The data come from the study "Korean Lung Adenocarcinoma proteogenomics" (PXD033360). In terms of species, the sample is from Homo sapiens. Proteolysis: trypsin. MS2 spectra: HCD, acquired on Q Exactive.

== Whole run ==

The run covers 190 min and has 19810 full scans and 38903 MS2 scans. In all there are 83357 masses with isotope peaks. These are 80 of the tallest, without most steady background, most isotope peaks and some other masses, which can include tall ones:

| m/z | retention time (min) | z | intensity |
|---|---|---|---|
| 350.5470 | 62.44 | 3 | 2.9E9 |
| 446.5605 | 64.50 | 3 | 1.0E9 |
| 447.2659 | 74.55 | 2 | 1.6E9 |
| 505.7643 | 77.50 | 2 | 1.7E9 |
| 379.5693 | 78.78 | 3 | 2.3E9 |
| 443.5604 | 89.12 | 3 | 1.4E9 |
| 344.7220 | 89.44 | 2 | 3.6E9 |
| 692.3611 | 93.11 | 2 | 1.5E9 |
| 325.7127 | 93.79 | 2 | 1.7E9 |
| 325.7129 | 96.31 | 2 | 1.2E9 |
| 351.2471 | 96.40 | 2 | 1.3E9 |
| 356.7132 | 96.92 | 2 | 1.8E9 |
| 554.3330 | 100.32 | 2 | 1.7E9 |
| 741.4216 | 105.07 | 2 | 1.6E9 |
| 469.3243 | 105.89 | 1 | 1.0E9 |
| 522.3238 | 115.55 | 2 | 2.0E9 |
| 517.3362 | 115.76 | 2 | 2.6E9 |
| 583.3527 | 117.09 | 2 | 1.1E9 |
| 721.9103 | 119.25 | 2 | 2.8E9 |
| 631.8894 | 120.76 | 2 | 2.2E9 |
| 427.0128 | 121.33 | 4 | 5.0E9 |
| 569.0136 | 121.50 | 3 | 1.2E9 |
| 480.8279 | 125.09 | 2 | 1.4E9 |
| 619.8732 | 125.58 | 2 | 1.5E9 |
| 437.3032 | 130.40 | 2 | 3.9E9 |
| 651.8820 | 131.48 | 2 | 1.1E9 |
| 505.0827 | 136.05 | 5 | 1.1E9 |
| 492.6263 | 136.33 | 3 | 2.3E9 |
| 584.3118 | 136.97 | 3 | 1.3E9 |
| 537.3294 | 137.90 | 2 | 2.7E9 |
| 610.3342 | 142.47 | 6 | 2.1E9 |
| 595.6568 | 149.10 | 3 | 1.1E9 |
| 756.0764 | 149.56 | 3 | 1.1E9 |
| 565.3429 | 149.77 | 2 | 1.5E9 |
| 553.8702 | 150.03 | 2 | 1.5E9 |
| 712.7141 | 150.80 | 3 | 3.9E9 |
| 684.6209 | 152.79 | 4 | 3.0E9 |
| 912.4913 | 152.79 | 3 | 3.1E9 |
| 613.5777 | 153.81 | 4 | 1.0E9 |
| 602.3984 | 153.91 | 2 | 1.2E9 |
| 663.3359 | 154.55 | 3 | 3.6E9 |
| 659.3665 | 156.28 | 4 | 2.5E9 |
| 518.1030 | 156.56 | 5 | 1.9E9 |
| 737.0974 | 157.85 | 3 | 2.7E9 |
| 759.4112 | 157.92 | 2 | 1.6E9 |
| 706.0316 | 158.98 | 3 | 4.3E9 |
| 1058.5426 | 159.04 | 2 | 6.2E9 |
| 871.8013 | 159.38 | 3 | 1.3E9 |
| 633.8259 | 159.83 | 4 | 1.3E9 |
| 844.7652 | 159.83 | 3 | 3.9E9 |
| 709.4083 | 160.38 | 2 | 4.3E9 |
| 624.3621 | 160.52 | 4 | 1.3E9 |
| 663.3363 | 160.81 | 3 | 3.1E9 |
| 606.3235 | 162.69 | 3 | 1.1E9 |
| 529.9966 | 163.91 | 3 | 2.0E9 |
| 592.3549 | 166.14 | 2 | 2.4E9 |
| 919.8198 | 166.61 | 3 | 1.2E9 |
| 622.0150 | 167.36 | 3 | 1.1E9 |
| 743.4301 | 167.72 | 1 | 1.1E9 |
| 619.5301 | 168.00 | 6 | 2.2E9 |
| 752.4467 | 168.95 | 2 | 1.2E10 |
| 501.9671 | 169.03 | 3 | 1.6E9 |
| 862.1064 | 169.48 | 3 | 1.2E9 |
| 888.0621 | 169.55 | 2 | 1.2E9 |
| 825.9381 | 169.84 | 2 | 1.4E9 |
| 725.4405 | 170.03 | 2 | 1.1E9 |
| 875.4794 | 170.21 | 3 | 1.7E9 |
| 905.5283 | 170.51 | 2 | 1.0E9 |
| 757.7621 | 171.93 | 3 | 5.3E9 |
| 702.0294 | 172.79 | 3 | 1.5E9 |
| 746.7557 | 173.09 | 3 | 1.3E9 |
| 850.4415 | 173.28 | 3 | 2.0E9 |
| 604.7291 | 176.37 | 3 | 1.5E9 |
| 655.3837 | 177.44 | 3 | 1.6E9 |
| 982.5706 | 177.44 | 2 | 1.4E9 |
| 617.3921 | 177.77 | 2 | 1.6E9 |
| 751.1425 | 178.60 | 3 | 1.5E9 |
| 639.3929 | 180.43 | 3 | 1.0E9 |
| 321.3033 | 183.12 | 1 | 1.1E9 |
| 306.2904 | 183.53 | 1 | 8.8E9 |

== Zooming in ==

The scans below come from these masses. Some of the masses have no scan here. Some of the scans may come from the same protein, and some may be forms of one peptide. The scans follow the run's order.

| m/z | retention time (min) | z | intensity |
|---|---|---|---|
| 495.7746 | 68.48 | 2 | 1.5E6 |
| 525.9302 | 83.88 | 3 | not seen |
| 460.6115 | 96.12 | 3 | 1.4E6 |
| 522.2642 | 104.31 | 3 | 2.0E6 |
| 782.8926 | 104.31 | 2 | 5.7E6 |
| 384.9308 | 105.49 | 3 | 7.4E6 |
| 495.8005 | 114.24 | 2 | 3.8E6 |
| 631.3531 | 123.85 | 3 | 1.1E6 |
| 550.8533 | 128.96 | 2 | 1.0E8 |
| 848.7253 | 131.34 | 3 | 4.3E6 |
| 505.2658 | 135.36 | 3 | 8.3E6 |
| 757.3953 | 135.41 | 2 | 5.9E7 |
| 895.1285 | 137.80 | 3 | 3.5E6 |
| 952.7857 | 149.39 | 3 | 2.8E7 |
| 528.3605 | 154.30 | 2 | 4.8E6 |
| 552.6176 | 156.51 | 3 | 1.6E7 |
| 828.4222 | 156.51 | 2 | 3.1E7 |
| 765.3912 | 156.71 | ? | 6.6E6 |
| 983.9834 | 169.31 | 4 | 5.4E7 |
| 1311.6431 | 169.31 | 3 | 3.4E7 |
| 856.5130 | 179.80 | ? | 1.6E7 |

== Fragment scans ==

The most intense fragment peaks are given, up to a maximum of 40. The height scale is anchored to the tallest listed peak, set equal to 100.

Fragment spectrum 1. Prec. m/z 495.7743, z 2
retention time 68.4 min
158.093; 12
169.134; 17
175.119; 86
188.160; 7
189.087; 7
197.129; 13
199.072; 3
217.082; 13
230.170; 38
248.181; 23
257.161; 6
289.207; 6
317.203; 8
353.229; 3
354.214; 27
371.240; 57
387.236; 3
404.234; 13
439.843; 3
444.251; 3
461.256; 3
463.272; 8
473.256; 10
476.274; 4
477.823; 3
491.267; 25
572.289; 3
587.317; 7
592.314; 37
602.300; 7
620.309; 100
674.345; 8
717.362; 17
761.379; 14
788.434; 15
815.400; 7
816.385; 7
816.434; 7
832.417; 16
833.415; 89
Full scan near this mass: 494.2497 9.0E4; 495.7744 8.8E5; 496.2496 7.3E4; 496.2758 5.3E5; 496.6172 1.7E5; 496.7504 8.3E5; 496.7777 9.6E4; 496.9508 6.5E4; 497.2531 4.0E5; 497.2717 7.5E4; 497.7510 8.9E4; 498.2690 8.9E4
Matched peaks: y1-NH3 = 158.093; int PV-CO = 169.134; y1 = 175.119; int SE-CO = 189.087; int PV = 197.129; int SE-H2O = 199.072; int SE = 217.082; intact tag = 230.170; y2-NH3 = 257.161; a1 = 289.207; b1 = 317.203; y3-H2O = 353.229; y3-NH3 = 354.214; y3 = 371.240; b2 = 404.234; a3 = 463.272; b3-H2O = 473.256; b3 = 491.267; y5 = 587.317; a4 = 592.314; b4-H2O = 602.300; b4 = 620.309; y6 = 674.345; b5 = 717.362; a6 = 788.434; b6 = 816.434
Possible peptides:
- [+229.1629]-SSSEPVR (prob. 99%)

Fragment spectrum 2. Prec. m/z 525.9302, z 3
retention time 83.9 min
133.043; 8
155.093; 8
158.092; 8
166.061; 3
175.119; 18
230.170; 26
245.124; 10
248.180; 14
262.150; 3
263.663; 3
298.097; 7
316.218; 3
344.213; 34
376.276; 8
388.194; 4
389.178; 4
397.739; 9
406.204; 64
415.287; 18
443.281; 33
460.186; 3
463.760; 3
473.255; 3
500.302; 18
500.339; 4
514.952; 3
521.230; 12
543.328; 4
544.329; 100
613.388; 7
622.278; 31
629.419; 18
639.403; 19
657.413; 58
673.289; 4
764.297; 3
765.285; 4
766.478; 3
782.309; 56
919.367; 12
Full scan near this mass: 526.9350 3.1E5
Matched peaks: C(cam) immonium = 133.043; y1-NH3 = 158.092; y1 = 175.119; intact tag = 230.170; y2-NH3 = 245.124; y2 = 262.150; int HC[+57.0215] = 298.097; a1 = 316.218; b1 = 344.213; y4-H2O = 388.194; y4-NH3 = 389.178; b5²⁺ = 397.739; y4 = 406.204; a2 = 415.287; b2 = 443.281; y8²⁺ = 460.186; y5 = 521.230; b3 = 544.329; y6 = 622.278; a4 = 629.419; b4-H2O = 639.403; b4 = 657.413; y7-H2O = 764.297; y7-NH3 = 765.285; y7 = 782.309; y8 = 919.367
Possible peptides:
- [+229.1629]-NVTLHC[+57.0215]TDGSSR (prob. 99%)

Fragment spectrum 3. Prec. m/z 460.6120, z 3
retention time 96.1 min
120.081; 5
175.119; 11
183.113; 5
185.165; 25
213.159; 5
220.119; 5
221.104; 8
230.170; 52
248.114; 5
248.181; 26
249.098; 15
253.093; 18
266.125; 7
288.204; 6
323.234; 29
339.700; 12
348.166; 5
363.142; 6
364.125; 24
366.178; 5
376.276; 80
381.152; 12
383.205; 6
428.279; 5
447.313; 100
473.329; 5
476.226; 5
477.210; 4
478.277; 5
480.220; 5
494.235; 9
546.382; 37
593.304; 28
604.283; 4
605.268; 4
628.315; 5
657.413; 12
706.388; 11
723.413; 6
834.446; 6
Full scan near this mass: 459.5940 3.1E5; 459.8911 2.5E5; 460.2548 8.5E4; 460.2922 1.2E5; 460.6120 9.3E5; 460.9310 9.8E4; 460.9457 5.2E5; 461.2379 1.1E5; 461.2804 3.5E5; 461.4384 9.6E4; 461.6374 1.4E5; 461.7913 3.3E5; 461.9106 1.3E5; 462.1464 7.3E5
Matched peaks: a2 = 185.165; b2 = 213.159; intact tag = 230.170; int HD = 253.093; int QH = 266.125; int HDL = 366.178; y1 = 376.276; int QHD = 381.152; y2 = 447.313; b4 = 478.277; int VQHD = 480.220; int QHDL = 494.235; y3 = 546.382; b5 = 593.304; y4-NH3 = 657.413; b6 = 706.388; b7 = 834.446
Possible peptides:
- LVQHDLQVAK[+229.1629] (prob. 99%)

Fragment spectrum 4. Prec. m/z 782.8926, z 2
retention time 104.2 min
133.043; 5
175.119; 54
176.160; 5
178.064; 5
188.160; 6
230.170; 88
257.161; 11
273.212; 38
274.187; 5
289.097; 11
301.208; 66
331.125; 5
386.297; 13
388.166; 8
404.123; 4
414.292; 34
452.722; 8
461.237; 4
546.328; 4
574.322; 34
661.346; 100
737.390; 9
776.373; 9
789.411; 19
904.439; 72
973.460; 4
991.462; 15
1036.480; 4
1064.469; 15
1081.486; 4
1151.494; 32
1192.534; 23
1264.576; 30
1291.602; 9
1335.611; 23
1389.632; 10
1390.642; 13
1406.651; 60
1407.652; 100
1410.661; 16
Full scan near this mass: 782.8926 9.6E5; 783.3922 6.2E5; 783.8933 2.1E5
Matched peaks: C(cam) immonium = 133.043; y1 = 175.119; intact tag = 230.170; y2-NH3 = 257.161; a1 = 273.212; y2 = 274.187; int C[+57.0215]Q = 289.097; b1 = 301.208; int SQD = 331.125; a2 = 386.297; int C[+57.0215]QV = 388.166; int QDC[+57.0215] = 404.123; b2 = 414.292; y7²⁺ = 452.722; a3 = 546.328; b3 = 574.322; y6 = 776.373; b5 = 789.411; b6 = 904.439; y8-H2O = 973.460; y8 = 991.462; a7 = 1036.480; b7 = 1064.469; y9 = 1151.494; b8 = 1192.534; y10 = 1264.576; b9 = 1291.602
Possible peptides:
- [+229.1629]-ALC[+57.0215]SQDC[+57.0215]QVVR (prob. 99%)

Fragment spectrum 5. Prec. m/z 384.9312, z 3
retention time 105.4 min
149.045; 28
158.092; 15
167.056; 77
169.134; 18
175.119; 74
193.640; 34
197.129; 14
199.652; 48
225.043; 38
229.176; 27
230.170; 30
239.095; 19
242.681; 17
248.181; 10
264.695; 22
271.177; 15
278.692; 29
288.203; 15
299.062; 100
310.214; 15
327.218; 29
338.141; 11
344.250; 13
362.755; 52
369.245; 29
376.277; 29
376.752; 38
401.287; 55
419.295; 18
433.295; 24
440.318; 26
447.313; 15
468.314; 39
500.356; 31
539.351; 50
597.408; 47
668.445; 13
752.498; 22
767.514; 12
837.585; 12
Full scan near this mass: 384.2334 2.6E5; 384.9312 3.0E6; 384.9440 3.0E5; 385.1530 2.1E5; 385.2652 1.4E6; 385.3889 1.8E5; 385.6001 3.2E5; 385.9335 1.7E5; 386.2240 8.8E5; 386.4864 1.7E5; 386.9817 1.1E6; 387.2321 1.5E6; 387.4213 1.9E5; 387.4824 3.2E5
Matched peaks: y1-NH3 = 158.092; int PV-CO = 169.134; y1 = 175.119; b1²⁺ = 193.640; int PV = 197.129; intact tag = 230.170; y2-NH3 = 271.177; b3²⁺ = 278.692; y2 = 288.203; int PVL = 310.214; b4²⁺ = 327.218; b5²⁺ = 376.752; y3 = 401.287; b6²⁺ = 433.295; b2-NH3 = 468.314; y4 = 500.356; b3-NH3 = 539.351; y5 = 597.408; y6 = 668.445; b5 = 752.498; y7 = 767.514
Possible peptides:
- [+229.1629]-RVAPVLIR (prob. 99%)

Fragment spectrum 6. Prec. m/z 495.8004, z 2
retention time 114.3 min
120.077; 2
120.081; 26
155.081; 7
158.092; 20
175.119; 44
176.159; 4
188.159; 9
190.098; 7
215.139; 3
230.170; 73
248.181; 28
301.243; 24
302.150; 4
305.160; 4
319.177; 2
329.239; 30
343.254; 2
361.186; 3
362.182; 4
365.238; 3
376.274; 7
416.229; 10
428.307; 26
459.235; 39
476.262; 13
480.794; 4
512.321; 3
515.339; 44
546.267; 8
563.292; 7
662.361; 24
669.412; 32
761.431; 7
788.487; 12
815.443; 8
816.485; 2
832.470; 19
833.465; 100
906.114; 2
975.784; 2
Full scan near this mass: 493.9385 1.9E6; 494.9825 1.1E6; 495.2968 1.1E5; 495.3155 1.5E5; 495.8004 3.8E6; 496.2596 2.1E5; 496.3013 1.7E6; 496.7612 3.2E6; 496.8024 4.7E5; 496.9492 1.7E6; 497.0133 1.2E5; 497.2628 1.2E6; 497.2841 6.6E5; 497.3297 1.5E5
Matched peaks: F immonium = 120.081; int PG = 155.081; y1-NH3 = 158.092; y1 = 175.119; intact tag = 230.170; a1 = 301.243; int PGF = 302.150; y2-NH3 = 305.160; b1 = 329.239; y3-NH3 = 362.182; b2 = 428.307; y4-NH3 = 459.235; y4 = 476.262; b3 = 515.339; y5-NH3 = 546.267; y5 = 563.292; y6 = 662.361; b5 = 669.412; a6 = 788.487; b6 = 816.485
Possible peptides:
- [+229.1629]-VVSPGFR (prob. 95%)

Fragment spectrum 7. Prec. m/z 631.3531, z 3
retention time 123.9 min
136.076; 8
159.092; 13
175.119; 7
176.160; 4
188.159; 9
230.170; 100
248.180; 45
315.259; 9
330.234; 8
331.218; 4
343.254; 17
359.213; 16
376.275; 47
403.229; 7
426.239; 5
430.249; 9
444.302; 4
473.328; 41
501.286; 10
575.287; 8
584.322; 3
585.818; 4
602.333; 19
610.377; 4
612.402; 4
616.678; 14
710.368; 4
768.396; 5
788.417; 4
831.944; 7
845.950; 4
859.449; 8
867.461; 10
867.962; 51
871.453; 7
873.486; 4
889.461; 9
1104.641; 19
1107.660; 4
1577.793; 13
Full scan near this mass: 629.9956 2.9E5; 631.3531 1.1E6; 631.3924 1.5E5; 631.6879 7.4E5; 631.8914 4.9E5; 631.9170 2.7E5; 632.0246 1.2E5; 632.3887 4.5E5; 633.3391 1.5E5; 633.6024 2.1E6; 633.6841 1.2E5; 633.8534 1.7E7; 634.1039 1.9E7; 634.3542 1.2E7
Matched peaks: W immonium = 159.092; intact tag = 230.170; a1 = 331.218; b1 = 359.213; y1 = 376.275; b2 = 430.249; y2 = 473.328; b3 = 501.286; b4-H2O = 584.322; b4 = 602.333; y3-NH3 = 612.402; b10²⁺ = 710.368; b5 = 788.417; b6-H2O = 871.453; y5-NH3 = 873.486; b6 = 889.461; y7 = 1104.641
Possible peptides:
- [+229.1629]-EAATWTLTC[+57.0215]RPK[+229.1629] (prob. 99%)

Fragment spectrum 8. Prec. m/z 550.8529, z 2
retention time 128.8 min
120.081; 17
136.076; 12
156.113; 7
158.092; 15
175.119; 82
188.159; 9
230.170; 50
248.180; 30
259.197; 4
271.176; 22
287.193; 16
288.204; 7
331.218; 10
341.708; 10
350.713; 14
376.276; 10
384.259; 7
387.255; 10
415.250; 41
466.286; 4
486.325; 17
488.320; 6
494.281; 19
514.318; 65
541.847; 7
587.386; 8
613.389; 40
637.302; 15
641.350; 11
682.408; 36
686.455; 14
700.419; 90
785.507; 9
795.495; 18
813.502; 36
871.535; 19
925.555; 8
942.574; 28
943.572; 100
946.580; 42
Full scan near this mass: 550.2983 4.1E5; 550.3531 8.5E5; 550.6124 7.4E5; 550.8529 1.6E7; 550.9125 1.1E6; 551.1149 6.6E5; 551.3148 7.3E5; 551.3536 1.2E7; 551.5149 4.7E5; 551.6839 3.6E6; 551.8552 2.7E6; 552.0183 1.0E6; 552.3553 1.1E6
Matched peaks: y1-NH3 = 158.092; y1 = 175.119; intact tag = 230.170; a1 = 259.197; y2-NH3 = 271.176; b1 = 287.193; y2 = 288.204; y3-NH3 = 384.259; a2 = 387.255; b2 = 415.250; a3 = 486.325; y4 = 488.320; b3 = 514.318; p-H2O²⁺ = 541.847; y5 = 587.386; b4 = 613.389; b5-H2O = 682.408; y6 = 686.455; b5 = 700.419; a6 = 785.507; b6-H2O = 795.495; b6 = 813.502
Possible peptides:
- [+229.1629]-GQVVSLIR (prob. 99%)

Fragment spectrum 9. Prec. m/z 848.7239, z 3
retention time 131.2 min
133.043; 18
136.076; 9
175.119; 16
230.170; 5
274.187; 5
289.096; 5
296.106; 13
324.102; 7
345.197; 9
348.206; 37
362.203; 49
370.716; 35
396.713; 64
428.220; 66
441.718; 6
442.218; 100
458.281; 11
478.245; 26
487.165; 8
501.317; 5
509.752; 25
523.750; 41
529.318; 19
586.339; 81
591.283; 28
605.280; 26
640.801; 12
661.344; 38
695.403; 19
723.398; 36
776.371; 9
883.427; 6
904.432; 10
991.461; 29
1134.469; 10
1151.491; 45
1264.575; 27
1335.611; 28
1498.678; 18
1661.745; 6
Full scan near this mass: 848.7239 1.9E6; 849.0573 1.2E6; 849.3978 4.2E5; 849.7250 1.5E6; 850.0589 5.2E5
Compared with scan 4, this peptide measures about 979.38 Da heavier. Shared peaks include that scan's y1, y2, y6, y8, y9 and y10.
Matched peaks: C(cam) immonium = 133.043; Y immonium = 136.076; y1 = 175.119; intact tag = 230.170; y2 = 274.187; int C[+57.0215]Q = 289.096; int C[+57.0215]Y-CO = 296.106; int C[+57.0215]Y = 324.102; b1 = 345.197; b5²⁺ = 362.203; b6²⁺ = 442.218; b2 = 458.281; int C[+57.0215]YY = 487.165; y4 = 501.317; b7²⁺ = 523.750; b3 = 529.318; b4 = 586.339; b8²⁺ = 605.280; b9²⁺ = 640.801; y5 = 661.344; a5 = 695.403; b5 = 723.398; y6 = 776.371; b6 = 883.427; y7 = 904.432; y8 = 991.461; y9-NH3 = 1134.469; y9 = 1151.491; y10 = 1264.575; y11 = 1335.611; y12 = 1498.678; y13 = 1661.745
Possible peptides:
- [+229.1629]-DLAGHC[+57.0215]YYALC[+57.0215]SQDC[+57.0215]QVVR (prob. 99%)

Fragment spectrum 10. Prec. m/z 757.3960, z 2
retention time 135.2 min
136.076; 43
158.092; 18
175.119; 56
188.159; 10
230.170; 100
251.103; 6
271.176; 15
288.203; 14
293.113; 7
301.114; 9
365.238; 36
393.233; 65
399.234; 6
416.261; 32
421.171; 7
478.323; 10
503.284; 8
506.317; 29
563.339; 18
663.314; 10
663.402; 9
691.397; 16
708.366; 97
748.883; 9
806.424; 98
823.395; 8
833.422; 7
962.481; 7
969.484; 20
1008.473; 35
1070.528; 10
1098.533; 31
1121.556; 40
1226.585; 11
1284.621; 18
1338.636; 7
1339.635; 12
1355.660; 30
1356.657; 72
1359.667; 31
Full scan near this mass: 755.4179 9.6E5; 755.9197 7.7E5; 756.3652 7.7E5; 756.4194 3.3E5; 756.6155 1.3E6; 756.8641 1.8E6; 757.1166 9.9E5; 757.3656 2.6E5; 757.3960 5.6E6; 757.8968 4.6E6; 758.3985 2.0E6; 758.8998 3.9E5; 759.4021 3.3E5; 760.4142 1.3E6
Matched peaks: Y immonium = 136.076; y1-NH3 = 158.092; y1 = 175.119; intact tag = 230.170; y2-NH3 = 271.176; y2 = 288.203; int YE = 293.113; int GQD = 301.114; a1 = 365.238; b1 = 393.233; y3-NH3 = 399.234; y3 = 416.261; int YEQ = 421.171; a2 = 478.323; b2 = 506.317; b3 = 563.339; a4 = 663.402; b4 = 691.397; y5 = 708.366; p-NH3²⁺ = 748.883; b5 = 806.424; y6 = 823.395; b6 = 969.484; y8 = 1008.473; a7 = 1070.528; b7 = 1098.533; y9 = 1121.556; b8 = 1226.585
Possible peptides:
- [+229.1629]-YLGQDYEQLR (prob. 99%)

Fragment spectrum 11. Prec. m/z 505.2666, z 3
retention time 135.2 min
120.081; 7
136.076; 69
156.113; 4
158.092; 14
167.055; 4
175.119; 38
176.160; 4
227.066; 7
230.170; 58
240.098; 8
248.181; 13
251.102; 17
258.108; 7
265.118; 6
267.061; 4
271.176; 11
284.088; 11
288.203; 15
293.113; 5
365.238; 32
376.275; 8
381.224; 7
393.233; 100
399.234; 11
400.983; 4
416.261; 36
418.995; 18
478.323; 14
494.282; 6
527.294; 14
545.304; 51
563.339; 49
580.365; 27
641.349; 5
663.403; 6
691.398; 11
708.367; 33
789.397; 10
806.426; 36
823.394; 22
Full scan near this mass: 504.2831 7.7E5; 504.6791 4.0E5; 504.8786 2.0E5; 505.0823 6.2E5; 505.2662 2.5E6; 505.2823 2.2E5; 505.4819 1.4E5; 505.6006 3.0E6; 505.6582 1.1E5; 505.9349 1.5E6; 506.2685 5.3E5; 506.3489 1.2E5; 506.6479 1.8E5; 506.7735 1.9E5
Same neutral mass as scan 10, at another charge and at about the same time. Shared peaks include that scan's b3, b4, b5, y1, y2, y3, y5 and y6.
Matched peaks: Y immonium = 136.076; y1-NH3 = 158.092; y1 = 175.119; intact tag = 230.170; int EQ-H2O = 240.098; int EQ = 258.108; int YE-CO = 265.118; y2-NH3 = 271.176; y2 = 288.203; int YE = 293.113; a1 = 365.238; b1 = 393.233; y3-NH3 = 399.234; y3 = 416.261; a2 = 478.323; y4-H2O = 527.294; y4 = 545.304; b3 = 563.339; a4 = 663.403; b4 = 691.398; y5 = 708.367; b5-NH3 = 789.397; b5 = 806.426; y6 = 823.394
Possible peptides:
- [+229.1629]-YLGQDYEQLR (prob. 99%)

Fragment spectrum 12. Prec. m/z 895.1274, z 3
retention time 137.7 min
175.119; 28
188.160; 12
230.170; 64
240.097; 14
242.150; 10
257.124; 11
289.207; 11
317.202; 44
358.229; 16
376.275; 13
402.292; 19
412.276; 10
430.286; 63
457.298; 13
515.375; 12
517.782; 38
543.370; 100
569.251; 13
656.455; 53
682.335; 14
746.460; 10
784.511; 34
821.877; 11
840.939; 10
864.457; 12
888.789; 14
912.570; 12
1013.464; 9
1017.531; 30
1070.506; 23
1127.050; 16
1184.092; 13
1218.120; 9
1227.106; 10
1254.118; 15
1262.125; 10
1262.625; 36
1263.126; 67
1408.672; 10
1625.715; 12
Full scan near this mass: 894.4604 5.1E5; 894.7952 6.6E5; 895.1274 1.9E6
Matched peaks: y1 = 175.119; intact tag = 230.170; int IQ = 242.150; int QQ = 257.124; a1 = 289.207; b1 = 317.202; a2 = 402.292; b2-H2O = 412.276; b2 = 430.286; a3 = 515.375; y8²⁺ = 517.782; b3 = 543.370; y4 = 569.251; b4 = 656.455; y5 = 682.335; b5 = 784.511; p-NH3³⁺ = 888.789; b6 = 912.570; y17²⁺ = 1013.464; y8-NH3 = 1017.531
Possible peptides:
- [+229.1629]-SLIIQQQGC[+57.0215]SSSEPVRLAYC[+57.0215]R as its M+2 isotope (prob. 95%)

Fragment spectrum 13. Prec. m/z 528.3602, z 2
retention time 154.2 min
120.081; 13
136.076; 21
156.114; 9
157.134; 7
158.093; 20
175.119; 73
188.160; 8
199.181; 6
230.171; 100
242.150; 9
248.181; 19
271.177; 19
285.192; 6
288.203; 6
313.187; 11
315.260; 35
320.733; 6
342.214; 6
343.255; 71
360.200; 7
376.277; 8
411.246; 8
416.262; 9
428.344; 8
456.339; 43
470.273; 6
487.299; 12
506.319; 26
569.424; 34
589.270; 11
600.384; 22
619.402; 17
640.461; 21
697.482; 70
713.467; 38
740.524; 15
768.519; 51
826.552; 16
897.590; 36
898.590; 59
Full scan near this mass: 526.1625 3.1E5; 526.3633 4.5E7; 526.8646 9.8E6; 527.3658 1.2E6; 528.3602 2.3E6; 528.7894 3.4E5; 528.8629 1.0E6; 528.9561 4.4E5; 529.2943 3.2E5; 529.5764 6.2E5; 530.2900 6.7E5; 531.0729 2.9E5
Matched peaks: y1-NH3 = 158.093; y1 = 175.119; intact tag = 230.171; int LAG = 242.150; y2-NH3 = 271.177; y2 = 288.203; int LAGA = 313.187; a1 = 315.260; y3-NH3 = 342.214; b1 = 343.255; y4 = 416.262; a2 = 428.344; b2 = 456.339; y5-NH3 = 470.273; y5 = 487.299; b3 = 569.424; y6 = 600.384; b4 = 640.461; b5 = 697.482; y7 = 713.467; a6 = 740.524; b6 = 768.519
Possible peptides:
- [+229.1629]-LILAGALR (prob. 99%)

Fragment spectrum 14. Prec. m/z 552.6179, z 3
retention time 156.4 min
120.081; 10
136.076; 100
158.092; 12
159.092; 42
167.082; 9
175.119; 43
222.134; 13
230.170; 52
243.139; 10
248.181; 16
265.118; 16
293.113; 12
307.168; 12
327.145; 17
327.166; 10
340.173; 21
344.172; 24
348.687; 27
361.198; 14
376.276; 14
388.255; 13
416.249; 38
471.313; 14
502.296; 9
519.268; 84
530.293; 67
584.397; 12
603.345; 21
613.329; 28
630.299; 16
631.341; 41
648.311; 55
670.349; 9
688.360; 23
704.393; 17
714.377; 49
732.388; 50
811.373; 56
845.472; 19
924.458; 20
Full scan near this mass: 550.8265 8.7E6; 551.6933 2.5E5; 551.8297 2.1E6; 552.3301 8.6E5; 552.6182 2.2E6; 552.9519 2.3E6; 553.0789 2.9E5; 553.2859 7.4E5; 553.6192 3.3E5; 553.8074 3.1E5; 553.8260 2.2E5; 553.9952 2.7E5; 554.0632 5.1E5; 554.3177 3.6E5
Matched peaks: Y immonium = 136.076; y1-NH3 = 158.092; W immonium = 159.092; y1 = 175.119; intact tag = 230.170; int YE-CO = 265.118; int YE = 293.113; y2-NH3 = 344.172; y2 = 361.198; a1 = 388.255; b1 = 416.249; a2 = 502.296; y4 = 519.268; b2 = 530.293; a3 = 603.345; b3-H2O = 613.329; y5-H2O = 630.299; b3 = 631.341; y5 = 648.311; a4 = 704.393; b4-H2O = 714.377; b4 = 732.388; y6 = 811.373; b5 = 845.472; y7 = 924.458
Possible peptides:
- [+229.1629]-WNTTLYEGTWR (prob. 99%)

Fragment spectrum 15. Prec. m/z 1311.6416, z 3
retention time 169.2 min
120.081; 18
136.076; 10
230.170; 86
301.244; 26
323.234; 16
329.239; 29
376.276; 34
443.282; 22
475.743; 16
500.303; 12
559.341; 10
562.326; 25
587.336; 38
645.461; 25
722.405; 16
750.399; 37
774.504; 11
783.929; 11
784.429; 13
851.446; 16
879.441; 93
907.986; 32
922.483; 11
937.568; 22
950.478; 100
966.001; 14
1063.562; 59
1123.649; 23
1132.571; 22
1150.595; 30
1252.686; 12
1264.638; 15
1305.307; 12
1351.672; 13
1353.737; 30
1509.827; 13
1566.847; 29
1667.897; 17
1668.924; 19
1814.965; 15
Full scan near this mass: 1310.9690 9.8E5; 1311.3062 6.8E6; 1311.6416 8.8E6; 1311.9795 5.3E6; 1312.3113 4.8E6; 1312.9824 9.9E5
Matched peaks: F immonium = 120.081; Y immonium = 136.076; intact tag = 230.170; a1 = 301.244; y3²⁺ = 323.234; b1 = 329.239; y1 = 376.276; b2 = 443.282; b3 = 500.303; a4 = 559.341; y6²⁺ = 562.326; b4 = 587.336; y3 = 645.461; a5 = 722.405; b5 = 750.399; y4 = 774.504; y11²⁺ = 783.929; y11²⁺ iso1 = 784.429; a6 = 851.446; b6 = 879.441; y13²⁺ = 907.986; a7 = 922.483; y5 = 937.568; b7 = 950.478; b8 = 1063.562; y6 = 1123.649; b9 = 1150.595; y7 = 1252.686; b11 = 1264.638; p-NH3³⁺ = 1305.307; b12 = 1351.672; y8 = 1353.737; y10 = 1509.827; y11 = 1566.847; y12 = 1667.897; y13 = 1814.965
Possible peptides:
- [+229.1629]-VNGSYEALSGGSTSEGFEDFTGGVTEWYELRK[+229.1629] as its M+2 isotope (prob. 99%)

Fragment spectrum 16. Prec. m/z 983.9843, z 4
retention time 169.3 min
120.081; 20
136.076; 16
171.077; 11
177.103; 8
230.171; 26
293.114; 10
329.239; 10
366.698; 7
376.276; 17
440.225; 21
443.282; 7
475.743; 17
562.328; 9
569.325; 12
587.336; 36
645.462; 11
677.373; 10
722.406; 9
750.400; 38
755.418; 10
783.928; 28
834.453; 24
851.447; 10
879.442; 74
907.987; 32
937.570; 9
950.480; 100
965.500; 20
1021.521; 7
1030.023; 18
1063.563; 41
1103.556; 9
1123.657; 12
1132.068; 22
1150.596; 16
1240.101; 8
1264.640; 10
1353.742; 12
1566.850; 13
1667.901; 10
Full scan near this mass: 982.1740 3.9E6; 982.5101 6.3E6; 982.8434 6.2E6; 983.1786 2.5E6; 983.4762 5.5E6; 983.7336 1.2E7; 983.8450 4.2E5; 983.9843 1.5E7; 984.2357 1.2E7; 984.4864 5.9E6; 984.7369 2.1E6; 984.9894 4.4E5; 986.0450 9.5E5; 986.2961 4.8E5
Matched peaks: F immonium = 120.081; Y immonium = 136.076; intact tag = 230.171; int YE = 293.114; b1 = 329.239; y1 = 376.276; b2 = 443.282; y6²⁺ = 562.328; b4-H2O = 569.325; b4 = 587.336; y3 = 645.462; y8²⁺ = 677.373; a5 = 722.406; b5 = 750.400; y10²⁺ = 755.418; y11²⁺ = 783.928; y12²⁺ = 834.453; a6 = 851.447; b6 = 879.442; y13²⁺ = 907.987; y5 = 937.570; b7 = 950.480; y14²⁺ = 965.500; y15²⁺ = 1030.023; b8 = 1063.563; y16²⁺ = 1103.556; y6 = 1123.657; y17²⁺ = 1132.068; b9 = 1150.596; y19²⁺ = 1240.101; b11 = 1264.640; y8 = 1353.742; y11 = 1566.850; y12 = 1667.901
Possible peptides:
- [+229.1629]-VNGSYEALSGGSTSEGFEDFTGGVTEWYELRK[+229.1629] as its M+2 isotope (prob. 99%)

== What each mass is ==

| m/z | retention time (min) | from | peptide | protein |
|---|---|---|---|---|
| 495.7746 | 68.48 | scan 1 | [+229.1629]-SSSEPVR | MUC5AC |
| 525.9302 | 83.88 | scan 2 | [+229.1629]-NVTLHC[+57.0215]TDGSSR | MUC5AC |
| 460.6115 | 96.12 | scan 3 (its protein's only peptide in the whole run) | LVQHDLQVAK[+229.1629] | CCDC50 (rests on one peptide) |
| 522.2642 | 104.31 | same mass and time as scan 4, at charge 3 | [+229.1629]-ALC[+57.0215]SQDC[+57.0215]QVVR | MUC5AC |
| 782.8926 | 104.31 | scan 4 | [+229.1629]-ALC[+57.0215]SQDC[+57.0215]QVVR | MUC5AC |
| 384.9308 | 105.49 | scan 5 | [+229.1629]-RVAPVLIR | NMT1 (or a close relative) |
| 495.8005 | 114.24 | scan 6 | [+229.1629]-VVSPGFR | MUC5AC |
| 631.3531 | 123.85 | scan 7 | [+229.1629]-EAATWTLTC[+57.0215]RPK[+229.1629] | MUC5AC |
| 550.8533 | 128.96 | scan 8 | [+229.1629]-GQVVSLIR | CAPN1 |
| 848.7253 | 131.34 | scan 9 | [+229.1629]-DLAGHC[+57.0215]YYALC[+57.0215]SQDC[+57.0215]QVVR | MUC5AC |
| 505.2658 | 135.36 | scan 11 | [+229.1629]-YLGQDYEQLR | CAPN1 |
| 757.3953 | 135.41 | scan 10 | [+229.1629]-YLGQDYEQLR | CAPN1 |
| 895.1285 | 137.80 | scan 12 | [+229.1629]-SLIIQQQGC[+57.0215]SSSEPVRLAYC[+57.0215]R as its M+2 isotope | MUC5AC |
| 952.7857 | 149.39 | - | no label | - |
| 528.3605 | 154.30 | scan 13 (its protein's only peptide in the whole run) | [+229.1629]-LILAGALR | MTMR2 (rests on one peptide) |
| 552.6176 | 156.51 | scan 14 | [+229.1629]-WNTTLYEGTWR | CAPN1 |
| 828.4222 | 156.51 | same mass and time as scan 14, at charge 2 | [+229.1629]-WNTTLYEGTWR | CAPN1 |
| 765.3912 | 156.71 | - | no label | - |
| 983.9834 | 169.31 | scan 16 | [+229.1629]-VNGSYEALSGGSTSEGFEDFTGGVTEWYELRK[+229.1629] as its M+2 isotope | CAPN1 |
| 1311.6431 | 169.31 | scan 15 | [+229.1629]-VNGSYEALSGGSTSEGFEDFTGGVTEWYELRK[+229.1629] as its M+2 isotope | CAPN1 |
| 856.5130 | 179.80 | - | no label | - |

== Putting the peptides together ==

- Scans 1, 2, 4, 6, 7, 9 and 12: 7 peptides of Mucin-5AC (MUC5AC, P98088). These scans cover residues 4802-4820, 5009-5015, 5302-5313, 5538-5558 and 5591-5602 of its 5654 residues.
- Scans 8, 10, 11, 14, 15 and 16: 4 peptides of Calpain-1 catalytic subunit (CAPN1, P07384). These scans cover residues 37-46, 198-229, 286-293 and 366-376 of its 714 residues.